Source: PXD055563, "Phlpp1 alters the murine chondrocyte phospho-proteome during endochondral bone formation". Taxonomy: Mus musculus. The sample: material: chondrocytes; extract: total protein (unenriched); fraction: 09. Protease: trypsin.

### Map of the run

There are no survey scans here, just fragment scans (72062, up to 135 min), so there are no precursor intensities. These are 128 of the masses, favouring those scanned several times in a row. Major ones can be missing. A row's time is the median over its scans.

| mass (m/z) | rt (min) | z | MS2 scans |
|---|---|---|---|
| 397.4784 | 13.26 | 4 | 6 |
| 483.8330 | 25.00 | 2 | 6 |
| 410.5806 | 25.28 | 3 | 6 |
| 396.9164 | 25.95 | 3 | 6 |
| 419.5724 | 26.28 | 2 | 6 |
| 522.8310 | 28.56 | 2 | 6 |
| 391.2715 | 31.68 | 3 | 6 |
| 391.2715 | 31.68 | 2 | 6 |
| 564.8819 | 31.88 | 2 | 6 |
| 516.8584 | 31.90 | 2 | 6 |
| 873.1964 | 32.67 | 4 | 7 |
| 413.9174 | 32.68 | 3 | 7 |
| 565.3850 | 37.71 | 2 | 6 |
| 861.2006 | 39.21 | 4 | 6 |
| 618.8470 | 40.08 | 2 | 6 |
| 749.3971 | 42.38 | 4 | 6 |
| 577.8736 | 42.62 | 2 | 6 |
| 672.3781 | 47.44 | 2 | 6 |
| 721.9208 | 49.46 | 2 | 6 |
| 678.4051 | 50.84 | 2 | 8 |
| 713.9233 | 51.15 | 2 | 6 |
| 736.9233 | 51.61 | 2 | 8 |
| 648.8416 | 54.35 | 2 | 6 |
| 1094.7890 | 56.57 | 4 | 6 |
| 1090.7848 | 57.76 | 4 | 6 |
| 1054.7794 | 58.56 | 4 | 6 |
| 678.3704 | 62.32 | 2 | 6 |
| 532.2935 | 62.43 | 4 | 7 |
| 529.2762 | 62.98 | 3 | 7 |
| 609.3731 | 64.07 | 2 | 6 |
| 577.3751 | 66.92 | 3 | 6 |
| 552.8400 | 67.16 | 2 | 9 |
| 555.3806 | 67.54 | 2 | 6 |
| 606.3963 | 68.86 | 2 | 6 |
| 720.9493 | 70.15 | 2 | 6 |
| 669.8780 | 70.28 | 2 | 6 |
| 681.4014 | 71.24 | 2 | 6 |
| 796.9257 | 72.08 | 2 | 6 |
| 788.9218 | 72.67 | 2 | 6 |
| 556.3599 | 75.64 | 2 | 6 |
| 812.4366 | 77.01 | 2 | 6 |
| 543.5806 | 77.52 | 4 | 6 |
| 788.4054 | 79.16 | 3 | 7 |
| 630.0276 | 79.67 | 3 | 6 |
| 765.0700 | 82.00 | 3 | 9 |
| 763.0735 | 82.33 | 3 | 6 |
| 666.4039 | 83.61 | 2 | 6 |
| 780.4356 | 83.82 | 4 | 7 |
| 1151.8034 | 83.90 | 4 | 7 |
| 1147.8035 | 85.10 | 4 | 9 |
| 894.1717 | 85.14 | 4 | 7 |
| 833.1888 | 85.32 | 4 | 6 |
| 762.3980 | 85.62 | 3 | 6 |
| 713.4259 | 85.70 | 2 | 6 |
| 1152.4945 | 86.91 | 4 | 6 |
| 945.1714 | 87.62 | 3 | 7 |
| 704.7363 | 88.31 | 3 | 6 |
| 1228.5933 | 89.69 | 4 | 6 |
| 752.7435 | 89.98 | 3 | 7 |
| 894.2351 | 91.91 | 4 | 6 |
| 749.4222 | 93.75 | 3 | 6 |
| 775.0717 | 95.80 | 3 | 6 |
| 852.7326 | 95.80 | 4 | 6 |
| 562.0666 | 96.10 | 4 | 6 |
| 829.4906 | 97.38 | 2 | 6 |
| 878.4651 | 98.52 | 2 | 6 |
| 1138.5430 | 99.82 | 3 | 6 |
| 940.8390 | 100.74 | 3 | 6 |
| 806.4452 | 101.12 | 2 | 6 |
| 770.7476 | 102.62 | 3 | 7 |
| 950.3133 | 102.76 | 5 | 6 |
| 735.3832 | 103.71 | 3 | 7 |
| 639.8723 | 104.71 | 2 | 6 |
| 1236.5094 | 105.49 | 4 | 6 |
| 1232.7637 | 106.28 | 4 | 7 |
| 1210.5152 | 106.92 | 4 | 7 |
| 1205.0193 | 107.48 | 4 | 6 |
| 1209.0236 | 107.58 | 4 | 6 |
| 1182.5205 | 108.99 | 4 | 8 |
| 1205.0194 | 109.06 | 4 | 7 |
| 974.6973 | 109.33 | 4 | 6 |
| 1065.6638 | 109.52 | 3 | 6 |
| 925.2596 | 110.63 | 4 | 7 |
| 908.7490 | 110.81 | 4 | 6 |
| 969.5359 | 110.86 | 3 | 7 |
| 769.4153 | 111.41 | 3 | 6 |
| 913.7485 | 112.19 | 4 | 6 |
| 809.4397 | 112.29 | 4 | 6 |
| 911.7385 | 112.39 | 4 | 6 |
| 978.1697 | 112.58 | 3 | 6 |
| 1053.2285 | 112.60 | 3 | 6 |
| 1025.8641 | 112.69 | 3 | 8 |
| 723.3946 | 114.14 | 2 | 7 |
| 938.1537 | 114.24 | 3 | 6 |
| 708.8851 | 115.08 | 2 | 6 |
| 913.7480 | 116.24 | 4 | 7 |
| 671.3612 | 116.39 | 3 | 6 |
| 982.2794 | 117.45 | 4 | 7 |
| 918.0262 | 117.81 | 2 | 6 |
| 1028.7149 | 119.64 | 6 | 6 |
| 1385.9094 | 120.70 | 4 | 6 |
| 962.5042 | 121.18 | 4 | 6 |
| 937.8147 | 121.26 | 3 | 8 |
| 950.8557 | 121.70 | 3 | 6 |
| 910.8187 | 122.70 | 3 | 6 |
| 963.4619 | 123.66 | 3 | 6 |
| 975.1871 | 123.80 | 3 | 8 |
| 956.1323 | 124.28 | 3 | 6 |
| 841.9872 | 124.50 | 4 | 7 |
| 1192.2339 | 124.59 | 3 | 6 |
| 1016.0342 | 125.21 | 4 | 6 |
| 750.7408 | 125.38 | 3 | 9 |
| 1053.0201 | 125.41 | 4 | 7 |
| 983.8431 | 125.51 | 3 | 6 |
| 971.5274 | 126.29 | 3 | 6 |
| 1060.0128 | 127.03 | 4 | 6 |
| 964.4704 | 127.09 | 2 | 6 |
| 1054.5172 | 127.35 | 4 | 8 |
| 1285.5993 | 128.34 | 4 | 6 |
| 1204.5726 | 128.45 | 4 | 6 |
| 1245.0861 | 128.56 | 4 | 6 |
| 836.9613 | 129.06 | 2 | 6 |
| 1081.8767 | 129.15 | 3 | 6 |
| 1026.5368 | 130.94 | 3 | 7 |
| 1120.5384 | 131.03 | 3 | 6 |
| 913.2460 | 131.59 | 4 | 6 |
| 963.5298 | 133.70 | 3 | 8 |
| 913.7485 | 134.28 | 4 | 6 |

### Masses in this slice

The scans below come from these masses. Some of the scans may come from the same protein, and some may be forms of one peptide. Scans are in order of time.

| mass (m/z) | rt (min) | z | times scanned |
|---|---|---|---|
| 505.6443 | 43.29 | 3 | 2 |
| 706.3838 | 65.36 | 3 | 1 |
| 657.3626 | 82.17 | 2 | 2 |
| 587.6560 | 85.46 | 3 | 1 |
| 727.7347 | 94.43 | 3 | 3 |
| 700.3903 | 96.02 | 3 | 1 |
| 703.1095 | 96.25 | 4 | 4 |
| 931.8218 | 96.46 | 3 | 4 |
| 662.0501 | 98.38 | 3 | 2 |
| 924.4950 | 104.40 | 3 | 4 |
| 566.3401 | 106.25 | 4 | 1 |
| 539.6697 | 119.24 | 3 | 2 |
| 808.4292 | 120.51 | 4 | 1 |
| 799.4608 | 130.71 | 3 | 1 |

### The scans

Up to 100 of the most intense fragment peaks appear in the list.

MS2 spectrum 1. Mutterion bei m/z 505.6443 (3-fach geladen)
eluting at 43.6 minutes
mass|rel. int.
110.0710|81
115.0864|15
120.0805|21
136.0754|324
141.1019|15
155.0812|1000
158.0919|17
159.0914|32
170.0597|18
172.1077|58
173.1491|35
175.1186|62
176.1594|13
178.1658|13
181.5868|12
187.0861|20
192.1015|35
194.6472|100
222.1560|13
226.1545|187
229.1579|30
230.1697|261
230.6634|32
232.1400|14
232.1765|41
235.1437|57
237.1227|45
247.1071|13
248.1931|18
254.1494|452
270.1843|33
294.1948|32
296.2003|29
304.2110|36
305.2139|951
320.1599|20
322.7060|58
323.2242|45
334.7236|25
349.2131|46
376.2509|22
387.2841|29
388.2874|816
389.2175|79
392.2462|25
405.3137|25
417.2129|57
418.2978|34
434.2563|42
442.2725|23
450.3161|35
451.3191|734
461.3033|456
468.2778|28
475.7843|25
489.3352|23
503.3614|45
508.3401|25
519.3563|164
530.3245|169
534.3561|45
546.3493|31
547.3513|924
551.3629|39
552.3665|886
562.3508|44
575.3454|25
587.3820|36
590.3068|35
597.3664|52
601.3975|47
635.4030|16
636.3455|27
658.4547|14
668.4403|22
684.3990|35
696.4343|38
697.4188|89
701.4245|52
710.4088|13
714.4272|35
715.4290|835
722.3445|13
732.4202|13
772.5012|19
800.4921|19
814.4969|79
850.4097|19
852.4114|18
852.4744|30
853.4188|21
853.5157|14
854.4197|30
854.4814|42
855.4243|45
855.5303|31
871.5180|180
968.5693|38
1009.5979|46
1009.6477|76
Best candidate: NK[+304.2071]PGVYTK[+304.2071]
Assignment confidence: 0.99
Protein: Serine protease 1 (PRSS1, P00760, Bos taurus), a common contaminant
Explained peaks: 451.32 (y1), 552.37 (y2), 715.43 (y3), 814.50 (y4), 871.52 (y5), 968.57 (y6), 547.35 (b2), 322.71 (b3^2+), 701.42 (b4), 800.49 (b5), 534.36 (y2-H2O), 697.42 (y3-H2O), 349.21 (y3-H2O^2+), 853.52 (y5-H2O), 475.78 (y6-H2O^2+), 530.32 (b2-NH3), 684.40 (b4-NH3), 519.36 (a2), 772.50 (a5), 155.08 (PG internal), 254.15 (PGV internal), 320.16 (GVY internal), 417.21 (PGVY internal), 587.38 (K[+304.2071]PG internal), 136.08 (imm(Y)), 305.21 (intact tag)

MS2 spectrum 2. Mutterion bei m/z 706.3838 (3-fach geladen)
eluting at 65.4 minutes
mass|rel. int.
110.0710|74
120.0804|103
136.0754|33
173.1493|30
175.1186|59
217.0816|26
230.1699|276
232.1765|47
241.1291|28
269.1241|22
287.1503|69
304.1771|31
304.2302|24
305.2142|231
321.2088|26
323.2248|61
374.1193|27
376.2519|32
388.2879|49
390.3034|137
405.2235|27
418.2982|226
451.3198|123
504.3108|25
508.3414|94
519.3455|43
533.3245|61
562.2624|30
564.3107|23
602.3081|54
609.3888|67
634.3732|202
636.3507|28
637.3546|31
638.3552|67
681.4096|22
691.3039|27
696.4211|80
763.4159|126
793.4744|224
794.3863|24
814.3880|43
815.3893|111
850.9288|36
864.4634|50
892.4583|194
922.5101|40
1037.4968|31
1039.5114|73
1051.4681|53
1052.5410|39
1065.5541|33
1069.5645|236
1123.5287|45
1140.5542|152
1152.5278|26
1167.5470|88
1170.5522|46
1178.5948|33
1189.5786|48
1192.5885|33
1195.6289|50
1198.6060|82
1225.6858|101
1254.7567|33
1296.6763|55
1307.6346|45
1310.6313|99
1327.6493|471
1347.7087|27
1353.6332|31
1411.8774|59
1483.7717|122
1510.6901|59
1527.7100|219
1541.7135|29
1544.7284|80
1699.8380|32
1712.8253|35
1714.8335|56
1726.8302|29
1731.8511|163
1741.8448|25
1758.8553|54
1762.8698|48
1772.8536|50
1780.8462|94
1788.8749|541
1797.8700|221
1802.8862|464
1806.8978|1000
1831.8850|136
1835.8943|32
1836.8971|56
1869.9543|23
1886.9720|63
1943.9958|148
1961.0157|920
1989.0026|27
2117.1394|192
Best candidate: [+304.2071]-LTDEEFREPSTGK[+304.2071]
Assignment confidence: 0.99
Protein: Transient receptor potential cation channel subfamily V member 4 (Trpv4, Q9EPK8)
Explained peaks: 451.32 (y1), 508.34 (y2), 609.39 (y3), 696.42 (y4), 793.47 (y5), 922.51 (y6), 1225.69 (y8), 1483.77 (y10), 1699.84 (y12), 418.30 (b1), 519.35 (b2), 634.37 (b3), 763.42 (b4), 892.46 (b5), 1195.63 (b7), 1178.59 (b7-NH3), 1307.63 (b8-NH3), 390.30 (a1), 864.46 (a5), 2117.14 (prec), 374.12 (DEE internal), 562.26 (EEFR internal), 120.08 (imm(F)), 305.21 (intact tag)

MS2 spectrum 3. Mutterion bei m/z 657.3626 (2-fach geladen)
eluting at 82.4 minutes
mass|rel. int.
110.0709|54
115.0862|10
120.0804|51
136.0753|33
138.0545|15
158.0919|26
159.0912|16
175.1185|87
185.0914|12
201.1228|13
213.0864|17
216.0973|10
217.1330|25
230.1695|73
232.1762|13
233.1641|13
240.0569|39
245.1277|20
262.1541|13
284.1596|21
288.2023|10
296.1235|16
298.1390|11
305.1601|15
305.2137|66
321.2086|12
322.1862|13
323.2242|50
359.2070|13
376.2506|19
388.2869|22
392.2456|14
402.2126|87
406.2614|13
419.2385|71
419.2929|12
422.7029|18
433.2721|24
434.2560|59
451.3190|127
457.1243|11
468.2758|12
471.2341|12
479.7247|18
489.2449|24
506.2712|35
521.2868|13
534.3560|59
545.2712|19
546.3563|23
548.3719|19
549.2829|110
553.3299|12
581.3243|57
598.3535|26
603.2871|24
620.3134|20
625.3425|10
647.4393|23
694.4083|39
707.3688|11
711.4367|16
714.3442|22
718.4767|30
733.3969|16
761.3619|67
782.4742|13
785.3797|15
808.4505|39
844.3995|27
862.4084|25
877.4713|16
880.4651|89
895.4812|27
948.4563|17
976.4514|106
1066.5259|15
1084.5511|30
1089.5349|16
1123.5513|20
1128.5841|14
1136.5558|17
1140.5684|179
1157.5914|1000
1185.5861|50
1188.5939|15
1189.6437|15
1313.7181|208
Best candidate: [+304.2071]-EFINSPFR
Assignment confidence: 0.99
Protein: Transient receptor potential cation channel subfamily V member 4 (Trpv4, Q9EPK8)
Explained peaks: 175.12 (y1), 322.19 (y2), 419.24 (y3), 506.27 (y4), 620.31 (y5), 733.40 (y6), 880.47 (y7), 434.26 (b1), 581.32 (b2), 694.41 (b3), 808.45 (b4), 895.48 (b5), 158.09 (y1-NH3), 305.16 (y2-NH3), 402.21 (y3-NH3), 489.24 (y4-NH3), 245.13 (y4-NH3^2+), 603.29 (y5-NH3), 877.47 (b5-H2O), 406.26 (a1), 553.33 (a2), 1313.72 (prec), 120.08 (imm(F)), 305.21 (intact tag)

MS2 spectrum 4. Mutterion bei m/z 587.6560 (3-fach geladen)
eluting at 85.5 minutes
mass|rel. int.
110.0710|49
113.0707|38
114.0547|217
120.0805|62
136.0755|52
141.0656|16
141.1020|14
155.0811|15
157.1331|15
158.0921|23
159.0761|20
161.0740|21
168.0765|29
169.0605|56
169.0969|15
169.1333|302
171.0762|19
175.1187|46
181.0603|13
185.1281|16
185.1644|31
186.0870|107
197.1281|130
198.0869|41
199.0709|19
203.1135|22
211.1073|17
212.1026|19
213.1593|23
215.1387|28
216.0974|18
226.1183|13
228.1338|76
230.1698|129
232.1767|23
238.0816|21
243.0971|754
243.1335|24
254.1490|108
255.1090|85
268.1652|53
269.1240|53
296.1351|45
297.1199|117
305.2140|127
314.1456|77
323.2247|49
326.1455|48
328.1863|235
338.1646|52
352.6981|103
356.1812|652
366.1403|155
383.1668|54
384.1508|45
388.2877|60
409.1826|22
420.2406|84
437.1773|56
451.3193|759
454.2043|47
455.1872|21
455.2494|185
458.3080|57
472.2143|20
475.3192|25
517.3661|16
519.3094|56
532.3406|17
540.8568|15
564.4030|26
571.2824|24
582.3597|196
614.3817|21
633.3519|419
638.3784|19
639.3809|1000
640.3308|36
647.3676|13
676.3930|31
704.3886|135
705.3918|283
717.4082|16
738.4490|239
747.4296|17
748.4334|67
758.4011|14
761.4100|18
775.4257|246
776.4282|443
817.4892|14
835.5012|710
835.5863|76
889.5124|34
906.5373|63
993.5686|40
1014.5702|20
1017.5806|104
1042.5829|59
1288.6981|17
Best candidate: [+42.0106]-AELVQGQSAPVGMK[+304.2071]
Assignment confidence: 0.99
Protein: Far upstream element (FUSE) binding protein 3 (Fubp3, Q3TIX6)
Explained peaks: 451.32 (y1), 582.36 (y2), 639.38 (y3), 738.45 (y4), 835.50 (y5), 906.54 (y6), 993.57 (y7), 114.05 (b1), 243.10 (b2), 356.18 (b3), 455.25 (b4), 640.33 (b6), 889.51 (y6-NH3), 1288.70 (y10-H2O), 328.19 (a3), 141.07 (SA-H2O internal), 141.10 (AP-CO internal), 158.09 (QG-CO internal), 159.08 (SA internal), 169.10 (AP internal), 169.13 (PV-CO internal), 185.16 (LV-CO internal), 186.09 (QG internal), 197.13 (PV internal), 198.09 (QS-H2O internal), 213.16 (LV internal), 215.14 (EL-CO internal), 216.10 (QS internal), 228.13 (VQ internal), 243.13 (EL internal), 254.15 (PVG internal), 268.17 (APV internal), 314.15 (QGQ internal), 305.21 (intact tag)

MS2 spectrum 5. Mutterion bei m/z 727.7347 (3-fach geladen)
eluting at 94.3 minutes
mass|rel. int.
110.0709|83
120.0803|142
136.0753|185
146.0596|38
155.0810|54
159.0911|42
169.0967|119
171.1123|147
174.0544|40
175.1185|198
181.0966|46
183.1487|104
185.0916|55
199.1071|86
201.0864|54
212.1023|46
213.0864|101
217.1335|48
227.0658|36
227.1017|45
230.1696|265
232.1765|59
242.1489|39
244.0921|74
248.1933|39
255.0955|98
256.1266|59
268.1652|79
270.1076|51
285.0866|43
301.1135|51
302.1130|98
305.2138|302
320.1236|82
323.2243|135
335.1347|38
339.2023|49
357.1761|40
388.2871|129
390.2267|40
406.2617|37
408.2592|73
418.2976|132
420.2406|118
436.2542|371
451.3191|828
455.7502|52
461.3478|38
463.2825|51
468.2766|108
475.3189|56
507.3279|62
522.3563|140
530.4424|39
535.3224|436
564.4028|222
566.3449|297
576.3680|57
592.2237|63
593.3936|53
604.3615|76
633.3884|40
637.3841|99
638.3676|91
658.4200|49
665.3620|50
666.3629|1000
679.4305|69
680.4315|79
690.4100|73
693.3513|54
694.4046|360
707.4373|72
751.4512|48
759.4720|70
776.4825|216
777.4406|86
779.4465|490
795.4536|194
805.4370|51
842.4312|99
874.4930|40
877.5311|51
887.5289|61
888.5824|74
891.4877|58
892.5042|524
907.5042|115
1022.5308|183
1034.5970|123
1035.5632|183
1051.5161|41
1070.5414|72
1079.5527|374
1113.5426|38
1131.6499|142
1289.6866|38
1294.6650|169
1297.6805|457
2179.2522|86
Best candidate: [+304.2071]-MVMIQDGPLPTGADK[+304.2071]
Assignment confidence: 0.99
Protein: Far upstream element (FUSE) binding protein 3 (Fubp3, Q3TIX6)
Explained peaks: 451.32 (y1), 566.34 (y2), 637.38 (y3), 694.40 (y4), 795.45 (y5), 892.50 (y6), 436.25 (b1), 535.32 (b2), 666.36 (b3), 779.45 (b4), 907.50 (b5), 1022.53 (b6), 1079.55 (b7), 1289.69 (b9), 777.44 (y5-H2O), 874.49 (y6-H2O), 408.26 (a1), 507.33 (a2), 638.37 (a3), 751.45 (a4), 155.08 (GP internal), 171.11 (PT-CO internal), 181.10 (PT-H2O internal), 199.11 (PT internal), 242.15 (IQ internal), 244.09 (QD internal), 256.13 (PTG internal), 268.17 (GPL internal), 270.11 (DGP internal), 301.11 (QDG internal), 357.18 (IQD internal), 305.21 (intact tag)

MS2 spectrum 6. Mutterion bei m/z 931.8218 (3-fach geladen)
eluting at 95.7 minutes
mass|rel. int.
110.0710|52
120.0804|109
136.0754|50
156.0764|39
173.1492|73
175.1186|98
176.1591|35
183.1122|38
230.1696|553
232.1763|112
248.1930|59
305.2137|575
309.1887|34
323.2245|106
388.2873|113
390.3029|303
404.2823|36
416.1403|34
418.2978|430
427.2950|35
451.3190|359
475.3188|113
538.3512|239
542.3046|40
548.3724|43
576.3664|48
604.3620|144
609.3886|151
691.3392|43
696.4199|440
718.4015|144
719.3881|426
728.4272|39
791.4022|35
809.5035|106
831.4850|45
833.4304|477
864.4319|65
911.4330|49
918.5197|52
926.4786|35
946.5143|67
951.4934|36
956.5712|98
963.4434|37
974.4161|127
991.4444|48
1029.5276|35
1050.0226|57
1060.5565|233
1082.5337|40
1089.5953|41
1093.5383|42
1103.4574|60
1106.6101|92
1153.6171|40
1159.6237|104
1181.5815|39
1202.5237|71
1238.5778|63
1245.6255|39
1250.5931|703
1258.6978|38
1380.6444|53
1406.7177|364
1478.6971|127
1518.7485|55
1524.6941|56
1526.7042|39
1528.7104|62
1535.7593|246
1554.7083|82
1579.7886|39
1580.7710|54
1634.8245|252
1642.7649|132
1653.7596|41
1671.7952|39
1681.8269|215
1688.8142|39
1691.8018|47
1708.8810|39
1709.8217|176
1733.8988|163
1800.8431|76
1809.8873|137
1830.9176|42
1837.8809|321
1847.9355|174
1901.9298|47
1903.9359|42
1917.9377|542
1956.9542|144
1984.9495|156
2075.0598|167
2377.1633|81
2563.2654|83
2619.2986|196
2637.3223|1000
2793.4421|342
Best candidate: [+304.2071]-LGEDNINVVEGNEQFISASK[+304.2071] plus a sodium ion in place of a proton (+21.982 Da), site not determined
Assignment confidence: 0.90
Protein: Serine protease 1 (PRSS1, P00760, Bos taurus), a common contaminant
Explained peaks: 451.32 (y1), 538.35 (y2), 609.39 (y3), 696.42 (y4), 809.50 (y5), 956.57 (y6), 1535.76 (y11), 1634.82 (y12), 1733.90 (y13), 1847.94 (y14), 2075.06 (y16), 418.30 (b1), 475.32 (b2), 604.36 (b3), 719.39 (b4), 833.43 (b5), 946.51 (b6), 1060.56 (b7), 1159.62 (b8), 1258.70 (b9), 1580.77 (b12), 1709.82 (b13), 1837.88 (b14), 1984.95 (b15), 1830.92 (y14-NH3), 1029.53 (y16-NH3^2+), 1691.80 (b13-H2O), 390.30 (a1), 576.37 (a3), 918.52 (a6), 1681.83 (a13), 1809.89 (a14), 1956.95 (a15), 2793.44 (prec), 416.14 (GEDN internal), 120.08 (imm(F)), 305.21 (intact tag)

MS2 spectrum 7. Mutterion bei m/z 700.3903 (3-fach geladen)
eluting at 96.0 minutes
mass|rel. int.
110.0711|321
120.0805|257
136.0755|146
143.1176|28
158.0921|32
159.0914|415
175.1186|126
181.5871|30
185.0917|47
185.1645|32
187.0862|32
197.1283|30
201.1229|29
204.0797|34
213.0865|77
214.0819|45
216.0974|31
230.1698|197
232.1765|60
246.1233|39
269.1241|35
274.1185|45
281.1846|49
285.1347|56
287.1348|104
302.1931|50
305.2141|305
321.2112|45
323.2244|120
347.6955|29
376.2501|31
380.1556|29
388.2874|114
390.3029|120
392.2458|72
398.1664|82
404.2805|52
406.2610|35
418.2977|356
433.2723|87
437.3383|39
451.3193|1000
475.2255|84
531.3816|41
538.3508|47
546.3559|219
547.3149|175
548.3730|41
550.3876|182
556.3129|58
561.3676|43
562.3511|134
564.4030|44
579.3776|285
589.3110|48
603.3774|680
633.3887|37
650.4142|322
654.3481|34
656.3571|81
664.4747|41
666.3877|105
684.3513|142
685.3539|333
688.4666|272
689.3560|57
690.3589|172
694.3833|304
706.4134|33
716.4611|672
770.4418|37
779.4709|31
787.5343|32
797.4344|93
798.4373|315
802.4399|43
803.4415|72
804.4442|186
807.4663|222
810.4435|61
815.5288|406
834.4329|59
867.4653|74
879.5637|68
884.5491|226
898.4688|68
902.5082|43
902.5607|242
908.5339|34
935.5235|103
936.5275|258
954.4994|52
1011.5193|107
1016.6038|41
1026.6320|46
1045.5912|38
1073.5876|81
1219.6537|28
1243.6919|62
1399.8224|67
Best candidate: [+304.2071]-LQGIVSWGSGC[+57.0215]AQK[+304.2071]
Assignment confidence: 0.99
Protein: Serine protease 1 (PRSS1, P00760, Bos taurus), a common contaminant
Explained peaks: 451.32 (y1), 579.38 (y2), 650.41 (y3), 810.44 (y4), 867.47 (y5), 954.50 (y6), 1011.52 (y7), 418.30 (b1), 546.36 (b2), 603.38 (b3), 716.46 (b4), 815.53 (b5), 902.56 (b6), 561.37 (y2-H2O), 562.35 (y2-NH3), 633.39 (y3-NH3), 884.55 (b6-H2O), 390.30 (a1), 688.47 (a4), 787.53 (a5), 694.38 (prec-H2O^3+), 246.12 (SW-CO internal), 274.12 (SW internal), 159.09 (imm(W)), 305.21 (intact tag)

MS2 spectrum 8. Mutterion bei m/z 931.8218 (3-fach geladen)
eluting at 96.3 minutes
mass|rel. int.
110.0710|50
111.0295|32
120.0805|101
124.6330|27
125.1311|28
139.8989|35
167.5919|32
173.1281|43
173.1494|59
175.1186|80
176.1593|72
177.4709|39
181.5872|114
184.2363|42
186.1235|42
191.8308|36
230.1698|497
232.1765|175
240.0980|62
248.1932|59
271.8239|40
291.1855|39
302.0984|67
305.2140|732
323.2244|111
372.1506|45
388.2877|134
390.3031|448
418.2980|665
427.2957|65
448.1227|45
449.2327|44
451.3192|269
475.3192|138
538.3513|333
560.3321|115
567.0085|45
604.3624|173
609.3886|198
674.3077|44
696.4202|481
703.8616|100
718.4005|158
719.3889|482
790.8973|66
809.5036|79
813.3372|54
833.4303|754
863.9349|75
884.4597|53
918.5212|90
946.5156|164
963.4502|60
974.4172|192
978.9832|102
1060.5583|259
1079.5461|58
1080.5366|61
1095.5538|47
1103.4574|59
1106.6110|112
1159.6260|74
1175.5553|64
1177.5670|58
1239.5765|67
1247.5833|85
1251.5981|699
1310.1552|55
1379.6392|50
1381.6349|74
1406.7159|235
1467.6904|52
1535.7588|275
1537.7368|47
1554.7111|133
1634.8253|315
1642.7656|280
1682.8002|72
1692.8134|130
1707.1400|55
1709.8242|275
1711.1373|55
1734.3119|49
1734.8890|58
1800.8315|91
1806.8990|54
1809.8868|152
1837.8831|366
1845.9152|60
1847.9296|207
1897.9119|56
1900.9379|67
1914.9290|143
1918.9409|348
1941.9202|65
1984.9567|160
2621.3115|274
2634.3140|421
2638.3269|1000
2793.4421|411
The same precursor as scan 6. A modification may sit on another residue here, which would move the fragments between the two sites. Recurring here: that scan's y1, y2, y3, y4, y5, y11, y12 and y14.
Best candidate: [+304.2071]-LGEDNINVVEGNEQFISASK[+304.2071] with a sodium ion in place of a proton (+21.982 Da); the site is not settled
Assignment confidence: 0.90
Protein: Serine protease 1 (PRSS1, P00760, Bos taurus), a common contaminant
Explained peaks: 451.32 (y1), 538.35 (y2), 609.39 (y3), 696.42 (y4), 809.50 (y5), 1406.72 (y10), 703.86 (y10^2+), 1535.76 (y11), 1634.83 (y12), 1847.93 (y14), 1095.55 (y17^2+), 418.30 (b1), 475.32 (b2), 604.36 (b3), 719.39 (b4), 833.43 (b5), 946.52 (b6), 1060.56 (b7), 1159.63 (b8), 1709.82 (b13), 1837.88 (b14), 1984.96 (b15), 1692.81 (b13-NH3), 390.30 (a1), 918.52 (a6), 1809.89 (a14), 2793.44 (prec), 302.10 (GED internal), 120.08 (imm(F)), 305.21 (intact tag)

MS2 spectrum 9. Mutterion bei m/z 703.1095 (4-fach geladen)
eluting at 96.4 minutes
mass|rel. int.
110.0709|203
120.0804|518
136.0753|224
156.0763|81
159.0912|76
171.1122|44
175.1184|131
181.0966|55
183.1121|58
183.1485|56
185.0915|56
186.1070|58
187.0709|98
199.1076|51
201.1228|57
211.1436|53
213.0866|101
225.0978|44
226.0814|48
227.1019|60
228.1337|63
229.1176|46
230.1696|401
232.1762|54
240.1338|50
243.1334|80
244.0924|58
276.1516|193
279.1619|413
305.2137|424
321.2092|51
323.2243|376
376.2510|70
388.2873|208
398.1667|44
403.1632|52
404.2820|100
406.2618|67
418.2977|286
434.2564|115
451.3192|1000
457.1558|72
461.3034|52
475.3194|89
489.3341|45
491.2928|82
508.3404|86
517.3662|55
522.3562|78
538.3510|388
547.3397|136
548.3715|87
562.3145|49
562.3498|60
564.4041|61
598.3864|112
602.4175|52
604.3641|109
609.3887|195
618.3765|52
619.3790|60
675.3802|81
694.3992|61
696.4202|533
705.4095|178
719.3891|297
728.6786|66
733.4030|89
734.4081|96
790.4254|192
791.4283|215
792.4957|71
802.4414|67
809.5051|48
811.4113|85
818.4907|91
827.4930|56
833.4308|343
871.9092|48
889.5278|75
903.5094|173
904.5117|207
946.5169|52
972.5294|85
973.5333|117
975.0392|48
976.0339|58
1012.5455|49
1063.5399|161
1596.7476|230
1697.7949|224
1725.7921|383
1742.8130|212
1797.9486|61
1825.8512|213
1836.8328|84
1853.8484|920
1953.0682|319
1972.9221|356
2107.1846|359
Compared with scan 6, the neutral mass is about 15.97 Da heavier. The peaks in common include that scan's b4, b5, b6, y1, y2, y3, y4 and y5. Moved by the same mass: scan 6's b12 to 1596.75, b13 to 1725.79, b14 to 1853.85.
Best candidate: [+304.2071]-LGEDNINVVEGNEQFISASK[+304.2071] + a calcium ion in place of two protons (+37.947 Da) (site open)
Assignment confidence: 0.90
Protein: Serine protease 1 (PRSS1, P00760, Bos taurus), a common contaminant
Explained peaks: 451.32 (y1), 538.35 (y2), 609.39 (y3), 696.42 (y4), 809.51 (y5), 418.30 (b1), 475.32 (b2), 604.36 (b3), 719.39 (b4), 833.43 (b5), 946.52 (b6), 1596.75 (b12), 1725.79 (b13), 1853.85 (b14), 1836.83 (b14-NH3), 1697.79 (a13), 1825.85 (a14), 120.08 (imm(F)), 305.21 (intact tag)

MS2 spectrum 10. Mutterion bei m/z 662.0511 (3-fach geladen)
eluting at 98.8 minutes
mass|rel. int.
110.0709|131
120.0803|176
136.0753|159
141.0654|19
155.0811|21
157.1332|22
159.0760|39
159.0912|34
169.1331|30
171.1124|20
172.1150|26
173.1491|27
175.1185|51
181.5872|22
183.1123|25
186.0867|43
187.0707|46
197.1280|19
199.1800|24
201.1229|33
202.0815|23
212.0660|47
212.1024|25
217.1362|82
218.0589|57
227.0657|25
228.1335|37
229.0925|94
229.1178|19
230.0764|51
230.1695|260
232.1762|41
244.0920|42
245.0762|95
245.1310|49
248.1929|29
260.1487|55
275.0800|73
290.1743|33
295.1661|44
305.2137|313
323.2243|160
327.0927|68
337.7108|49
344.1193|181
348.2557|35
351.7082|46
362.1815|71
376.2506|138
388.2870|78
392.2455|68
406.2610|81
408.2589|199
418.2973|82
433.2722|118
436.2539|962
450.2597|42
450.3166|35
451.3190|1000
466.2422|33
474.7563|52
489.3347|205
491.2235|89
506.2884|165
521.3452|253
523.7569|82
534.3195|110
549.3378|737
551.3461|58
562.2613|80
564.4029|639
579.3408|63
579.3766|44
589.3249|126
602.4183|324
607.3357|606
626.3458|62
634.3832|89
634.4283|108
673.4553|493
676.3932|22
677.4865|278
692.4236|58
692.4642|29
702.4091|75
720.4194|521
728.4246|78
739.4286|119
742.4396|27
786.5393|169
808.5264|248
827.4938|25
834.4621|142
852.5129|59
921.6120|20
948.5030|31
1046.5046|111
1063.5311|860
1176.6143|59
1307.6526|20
Best candidate: [+304.2071]-SNTLNNDIMLIK[+304.2071]
Assignment confidence: 0.99
Protein: Serine protease 1 (PRSS1, P00760, Bos taurus), a common contaminant
Explained peaks: 451.32 (y1), 564.40 (y2), 677.49 (y3), 808.53 (y4), 921.61 (y5), 392.25 (b1), 506.29 (b2), 607.34 (b3), 720.42 (b4), 834.46 (b5), 948.50 (b6), 1063.53 (b7), 1176.61 (b8), 1307.65 (b9), 589.32 (b3-H2O), 702.41 (b4-H2O), 1046.50 (b7-NH3), 579.34 (a3), 692.42 (a4), 344.12 (NND internal), 305.21 (intact tag)

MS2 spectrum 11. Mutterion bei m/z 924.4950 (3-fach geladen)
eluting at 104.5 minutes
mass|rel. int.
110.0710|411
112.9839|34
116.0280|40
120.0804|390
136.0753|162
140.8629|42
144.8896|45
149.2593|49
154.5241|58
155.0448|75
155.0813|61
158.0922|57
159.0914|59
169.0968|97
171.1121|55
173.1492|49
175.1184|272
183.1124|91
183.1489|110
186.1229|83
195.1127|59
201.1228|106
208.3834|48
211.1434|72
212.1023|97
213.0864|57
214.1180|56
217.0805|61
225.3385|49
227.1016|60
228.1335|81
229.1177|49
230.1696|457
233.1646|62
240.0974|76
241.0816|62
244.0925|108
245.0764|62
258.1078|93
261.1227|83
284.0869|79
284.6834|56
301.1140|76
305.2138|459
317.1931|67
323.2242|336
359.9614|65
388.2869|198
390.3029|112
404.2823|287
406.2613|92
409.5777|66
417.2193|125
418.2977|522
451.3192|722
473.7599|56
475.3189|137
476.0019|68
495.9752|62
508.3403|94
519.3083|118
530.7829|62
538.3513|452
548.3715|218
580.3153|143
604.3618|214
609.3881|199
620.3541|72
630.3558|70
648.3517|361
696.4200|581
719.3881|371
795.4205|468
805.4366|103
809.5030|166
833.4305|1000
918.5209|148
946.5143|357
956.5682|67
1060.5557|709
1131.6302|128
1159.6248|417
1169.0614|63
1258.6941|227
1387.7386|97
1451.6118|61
Compared with scan 6, the neutral mass is about 21.98 Da lighter. Recurring here: scan 6's b8, b9, y1, y2, y3, y4, y5 and y6.
Best candidate: [+304.2071]-LGEDNINVVEGNEQFISASK[+304.2071]
Assignment confidence: 0.99
Protein: Serine protease 1 (PRSS1, P00760, Bos taurus), a common contaminant
Explained peaks: 451.32 (y1), 538.35 (y2), 609.39 (y3), 696.42 (y4), 809.50 (y5), 956.57 (y6), 418.30 (b1), 475.32 (b2), 604.36 (b3), 719.39 (b4), 833.43 (b5), 946.51 (b6), 1060.56 (b7), 1159.62 (b8), 1258.69 (b9), 1387.74 (b10), 390.30 (a1), 805.44 (a5), 918.52 (a6), 1131.63 (a8), 183.11 (IS-H2O internal), 186.12 (NV-CO internal), 201.12 (IS internal), 214.12 (NV internal), 217.08 (ED-CO internal), 228.13 (NI internal), 229.12 (VE internal), 240.10 (EQ-H2O internal), 244.09 (NE internal), 245.08 (ED internal), 258.11 (EQ internal), 301.11 (EGN internal), 120.08 (imm(F)), 305.21 (intact tag)

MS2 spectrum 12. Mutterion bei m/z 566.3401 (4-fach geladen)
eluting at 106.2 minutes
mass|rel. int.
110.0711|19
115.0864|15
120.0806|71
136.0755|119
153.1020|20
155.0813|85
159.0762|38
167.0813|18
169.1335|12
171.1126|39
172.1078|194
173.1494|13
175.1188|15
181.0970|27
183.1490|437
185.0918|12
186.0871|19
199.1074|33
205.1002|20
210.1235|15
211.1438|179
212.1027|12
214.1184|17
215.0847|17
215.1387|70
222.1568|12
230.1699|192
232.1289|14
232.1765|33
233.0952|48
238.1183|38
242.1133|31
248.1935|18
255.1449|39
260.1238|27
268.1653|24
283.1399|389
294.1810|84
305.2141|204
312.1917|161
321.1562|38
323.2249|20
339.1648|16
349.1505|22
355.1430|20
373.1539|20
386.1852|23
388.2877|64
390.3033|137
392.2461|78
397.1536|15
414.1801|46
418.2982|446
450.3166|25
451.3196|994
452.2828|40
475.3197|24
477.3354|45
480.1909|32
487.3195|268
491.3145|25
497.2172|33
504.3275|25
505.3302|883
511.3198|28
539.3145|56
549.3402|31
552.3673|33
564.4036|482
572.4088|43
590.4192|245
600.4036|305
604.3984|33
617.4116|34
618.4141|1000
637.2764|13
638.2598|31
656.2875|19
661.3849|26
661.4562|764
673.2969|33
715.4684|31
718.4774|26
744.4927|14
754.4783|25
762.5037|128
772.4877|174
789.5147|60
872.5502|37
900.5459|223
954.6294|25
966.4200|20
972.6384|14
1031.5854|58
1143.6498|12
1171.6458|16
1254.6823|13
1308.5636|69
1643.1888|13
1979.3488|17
Best candidate: [+304.2071]-ISLPGQMTGTPITPLK[+304.2071]
Assignment confidence: 0.99
Protein: Golgi reassembly-stacking protein 2 (Gorasp2, Q99JX3)
Explained peaks: 451.32 (y1), 564.40 (y2), 661.46 (y3), 762.50 (y4), 972.64 (y6), 418.30 (b1), 505.33 (b2), 618.41 (b3), 715.47 (b4), 772.49 (b5), 900.55 (b6), 1031.59 (b7), 744.49 (y4-H2O), 954.63 (y6-H2O), 487.32 (b2-H2O), 600.40 (b3-H2O), 754.48 (b5-H2O), 1171.65 (b9-H2O), 390.30 (a1), 477.34 (a2), 590.42 (a3), 872.55 (a6), 155.08 (PG internal), 159.08 (TG internal), 171.11 (TP-CO internal), 181.10 (TP-H2O internal), 183.15 (LP-CO internal), 186.09 (GQ internal), 199.11 (TP internal), 205.10 (MT-CO internal), 211.14 (LP internal), 215.08 (MT-H2O internal), 215.14 (IT internal), 233.10 (MT internal), 242.11 (TGT-H2O internal), 260.12 (TGT internal), 268.17 (LPG internal), 283.14 (PGQ internal), 294.18 (TPI-H2O internal), 312.19 (TPI internal), 414.18 (PGQM internal), 305.21 (intact tag)

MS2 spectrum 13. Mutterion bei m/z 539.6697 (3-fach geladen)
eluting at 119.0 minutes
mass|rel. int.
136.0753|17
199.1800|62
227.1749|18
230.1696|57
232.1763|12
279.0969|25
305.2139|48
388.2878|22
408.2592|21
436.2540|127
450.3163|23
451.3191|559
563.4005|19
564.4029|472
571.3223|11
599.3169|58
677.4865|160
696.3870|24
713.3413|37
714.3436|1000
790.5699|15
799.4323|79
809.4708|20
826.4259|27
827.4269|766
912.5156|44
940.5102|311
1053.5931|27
Best candidate: [+304.2071]-MYDLLLLK[+304.2071]
Assignment confidence: 0.99
Protein: Transient receptor potential cation channel subfamily V member 4 (Trpv4, Q9EPK8)
Explained peaks: 451.32 (y1), 564.40 (y2), 677.49 (y3), 790.57 (y4), 436.25 (b1), 599.32 (b2), 714.34 (b3), 827.43 (b4), 940.51 (b5), 1053.59 (b6), 408.26 (a1), 571.32 (a2), 799.43 (a4), 912.52 (a5), 199.18 (LL-CO internal), 227.17 (LL internal), 279.10 (YD internal), 136.08 (imm(Y)), 305.21 (intact tag)

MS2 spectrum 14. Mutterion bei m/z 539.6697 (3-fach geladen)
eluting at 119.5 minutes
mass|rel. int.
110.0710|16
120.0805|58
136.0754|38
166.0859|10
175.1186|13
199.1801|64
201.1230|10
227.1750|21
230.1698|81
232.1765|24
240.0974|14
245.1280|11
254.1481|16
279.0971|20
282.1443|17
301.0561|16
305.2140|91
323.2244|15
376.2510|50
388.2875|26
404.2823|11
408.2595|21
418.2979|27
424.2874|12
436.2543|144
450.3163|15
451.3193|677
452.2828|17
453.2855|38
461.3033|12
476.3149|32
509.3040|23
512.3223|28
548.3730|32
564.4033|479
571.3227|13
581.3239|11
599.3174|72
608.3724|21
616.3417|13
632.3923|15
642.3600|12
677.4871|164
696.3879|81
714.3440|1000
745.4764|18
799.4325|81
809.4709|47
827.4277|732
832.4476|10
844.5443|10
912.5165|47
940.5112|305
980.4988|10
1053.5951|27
Same precursor as scan 13 and at about the same time. Recurring here: scan 13's b2, b3, b4, b5, b6, y1, y2 and y3.
Best candidate: [+304.2071]-MYDLLLLK[+304.2071]
Assignment confidence: 0.99
Protein: Transient receptor potential cation channel subfamily V member 4 (Trpv4, Q9EPK8)
Explained peaks: 451.32 (y1), 564.40 (y2), 677.49 (y3), 436.25 (b1), 599.32 (b2), 714.34 (b3), 827.43 (b4), 940.51 (b5), 1053.60 (b6), 408.26 (a1), 571.32 (a2), 799.43 (a4), 912.52 (a5), 199.18 (LL-CO internal), 227.18 (LL internal), 279.10 (YD internal), 136.08 (imm(Y)), 305.21 (intact tag)

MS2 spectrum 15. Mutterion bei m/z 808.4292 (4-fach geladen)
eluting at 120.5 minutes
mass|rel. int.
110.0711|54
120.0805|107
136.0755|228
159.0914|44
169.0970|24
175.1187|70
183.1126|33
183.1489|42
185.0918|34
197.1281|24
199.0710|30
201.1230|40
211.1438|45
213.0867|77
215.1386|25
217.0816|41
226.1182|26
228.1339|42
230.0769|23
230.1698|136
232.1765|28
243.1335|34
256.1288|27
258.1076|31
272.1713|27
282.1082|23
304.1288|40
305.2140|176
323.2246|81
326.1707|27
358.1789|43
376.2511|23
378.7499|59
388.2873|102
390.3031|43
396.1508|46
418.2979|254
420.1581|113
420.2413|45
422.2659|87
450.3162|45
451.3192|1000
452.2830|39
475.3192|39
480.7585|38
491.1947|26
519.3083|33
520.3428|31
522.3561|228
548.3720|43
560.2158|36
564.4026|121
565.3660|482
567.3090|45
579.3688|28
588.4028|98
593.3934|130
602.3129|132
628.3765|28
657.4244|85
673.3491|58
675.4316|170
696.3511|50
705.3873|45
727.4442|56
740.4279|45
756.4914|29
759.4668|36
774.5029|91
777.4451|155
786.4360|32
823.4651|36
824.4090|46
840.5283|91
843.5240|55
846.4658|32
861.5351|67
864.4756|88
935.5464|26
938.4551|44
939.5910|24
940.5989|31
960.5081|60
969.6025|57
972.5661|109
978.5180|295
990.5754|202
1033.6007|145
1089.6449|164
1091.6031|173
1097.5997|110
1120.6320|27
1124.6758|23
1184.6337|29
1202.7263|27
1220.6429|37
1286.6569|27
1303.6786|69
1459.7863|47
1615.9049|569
Best candidate: [+304.2071]-LFPDSNLETVLNNDGLSPLM[+15.9949]M[+15.9949]AAK[+304.2071]
Assignment confidence: 0.99
Protein: Transient receptor potential cation channel subfamily V member 4 (Trpv4, Q9EPK8)
Explained peaks: 451.32 (y1), 522.36 (y2), 593.39 (y3), 740.43 (y4), 1097.60 (y7), 1184.63 (y8), 418.30 (b1), 565.37 (b2), 777.45 (b4), 864.48 (b5), 978.52 (b6), 1091.60 (b7), 1220.64 (b8), 823.47 (y5-CH4SO), 1033.60 (y7-CH4SO), 1120.63 (y8-CH4SO), 846.47 (b5-H2O), 960.51 (b6-H2O), 1303.68 (b9-H2O), 390.30 (a1), 358.18 (PLM[+15.9949] internal), 120.08 (imm(F)), 305.21 (intact tag)

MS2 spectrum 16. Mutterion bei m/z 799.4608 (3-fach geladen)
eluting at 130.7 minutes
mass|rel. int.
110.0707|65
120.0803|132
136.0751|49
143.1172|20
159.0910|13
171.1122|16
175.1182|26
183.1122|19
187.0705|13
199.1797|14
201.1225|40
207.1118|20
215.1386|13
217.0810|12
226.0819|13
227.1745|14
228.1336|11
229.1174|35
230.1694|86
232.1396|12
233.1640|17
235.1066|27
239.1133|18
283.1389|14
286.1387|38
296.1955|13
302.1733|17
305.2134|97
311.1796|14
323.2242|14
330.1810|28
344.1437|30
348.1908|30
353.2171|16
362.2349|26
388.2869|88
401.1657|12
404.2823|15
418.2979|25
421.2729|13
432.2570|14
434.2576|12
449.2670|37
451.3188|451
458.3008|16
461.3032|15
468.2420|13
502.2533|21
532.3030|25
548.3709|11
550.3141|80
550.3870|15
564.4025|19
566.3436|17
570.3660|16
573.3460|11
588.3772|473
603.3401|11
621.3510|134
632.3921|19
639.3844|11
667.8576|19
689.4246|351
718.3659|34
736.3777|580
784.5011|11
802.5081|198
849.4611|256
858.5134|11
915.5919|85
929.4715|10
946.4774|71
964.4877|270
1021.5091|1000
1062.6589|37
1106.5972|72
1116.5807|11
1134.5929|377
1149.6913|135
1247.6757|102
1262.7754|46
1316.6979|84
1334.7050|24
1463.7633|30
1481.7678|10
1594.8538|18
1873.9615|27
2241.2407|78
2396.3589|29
Best candidate: [+304.2071]-GSTADLDGLLSFLLTHK[+304.2071]
Assignment confidence: 0.99
Protein: Transient receptor potential cation channel subfamily V member 4 (Trpv4, Q9EPK8)
Explained peaks: 451.32 (y1), 588.38 (y2), 689.42 (y3), 802.51 (y4), 915.59 (y5), 458.30 (y5^2+), 1062.66 (y6), 1149.69 (y7), 1262.78 (y8), 362.23 (b1), 449.27 (b2), 550.31 (b3), 621.35 (b4), 736.38 (b5), 849.46 (b6), 964.49 (b7), 1021.51 (b8), 1134.59 (b9), 1247.68 (b10), 1334.71 (b11), 1481.77 (b12), 1594.85 (b13), 570.37 (y2-H2O), 784.50 (y4-H2O), 566.34 (y7-H2O^2+), 532.30 (b3-H2O), 603.34 (b4-H2O), 718.37 (b5-H2O), 946.48 (b7-H2O), 1116.58 (b9-H2O), 1316.70 (b11-H2O), 1463.76 (b12-H2O), 421.27 (a2), 1106.60 (a9), 2396.36 (prec), 143.12 (GL-CO internal), 171.11 (GL internal), 183.11 (LS-H2O internal), 187.07 (AD internal), 199.18 (LL-CO internal), 201.12 (LS internal), 207.11 (SF-CO internal), 215.14 (LT internal), 227.17 (LL internal), 229.12 (DL internal), 235.11 (SF internal), 239.11 (TH internal), 286.14 (LDG internal), 330.18 (LSF-H2O internal), 344.14 (DLD internal), 348.19 (LSF internal), 401.17 (DLDG internal), 110.07 (imm(H)), 120.08 (imm(F)), 305.21 (intact tag)

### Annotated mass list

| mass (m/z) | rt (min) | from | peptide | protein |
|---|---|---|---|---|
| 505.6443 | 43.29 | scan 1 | NK[+304.2071]PGVYTK[+304.2071] | PRSS1 of Bos taurus, a contaminant |
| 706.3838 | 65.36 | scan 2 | [+304.2071]-LTDEEFREPSTGK[+304.2071] | Trpv4 |
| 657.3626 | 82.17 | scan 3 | [+304.2071]-EFINSPFR | Trpv4 |
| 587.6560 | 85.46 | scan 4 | [+42.0106]-AELVQGQSAPVGMK[+304.2071] | Fubp3 |
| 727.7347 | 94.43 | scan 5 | [+304.2071]-MVMIQDGPLPTGADK[+304.2071] | Fubp3 |
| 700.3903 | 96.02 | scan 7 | [+304.2071]-LQGIVSWGSGC[+57.0215]AQK[+304.2071] | PRSS1 of Bos taurus, a contaminant |
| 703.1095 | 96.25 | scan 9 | [+304.2071]-LGEDNINVVEGNEQFISASK[+304.2071] + a calcium ion in place of two protons (+37.947 Da) (site open) | PRSS1 of Bos taurus, a contaminant |
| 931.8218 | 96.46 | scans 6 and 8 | [+304.2071]-LGEDNINVVEGNEQFISASK[+304.2071] with a sodium ion in place of a proton (+21.982 Da) (unlocalised) | PRSS1 of Bos taurus, a contaminant |
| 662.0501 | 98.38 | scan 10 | [+304.2071]-SNTLNNDIMLIK[+304.2071] | PRSS1 of Bos taurus, a contaminant |
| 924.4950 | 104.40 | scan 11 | [+304.2071]-LGEDNINVVEGNEQFISASK[+304.2071] | PRSS1 of Bos taurus, a contaminant |
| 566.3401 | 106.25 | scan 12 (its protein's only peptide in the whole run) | [+304.2071]-ISLPGQMTGTPITPLK[+304.2071] | Gorasp2 (rests on one peptide) |
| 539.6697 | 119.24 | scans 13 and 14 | [+304.2071]-MYDLLLLK[+304.2071] | Trpv4 |
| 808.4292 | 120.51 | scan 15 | [+304.2071]-LFPDSNLETVLNNDGLSPLM[+15.9949]M[+15.9949]AAK[+304.2071] | Trpv4 |
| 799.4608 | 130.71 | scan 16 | [+304.2071]-GSTADLDGLLSFLLTHK[+304.2071] | Trpv4 |

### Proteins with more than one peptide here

- Scans 1, 6, 7, 8, 9, 10 and 11: 4 peptides of Serine protease 1 (PRSS1, P00760, Bos taurus), a common contaminant. These scans cover residues 73-92, 101-112 and 210-231 of its 246 residues.
- Scans 2, 3, 13, 14, 15 and 16: 5 peptides of Transient receptor potential cation channel subfamily V member 4 (Trpv4, Q9EPK8). These scans cover residues 161-177, 180-192, 225-232, 345-352 and 356-379 of its 871 residues.
- Scans 4 and 5: 2 peptides of Far upstream element (FUSE) binding protein 3 (Fubp3, Q3TIX6). These scans cover residues 2-15 and 196-210 of its 575 residues.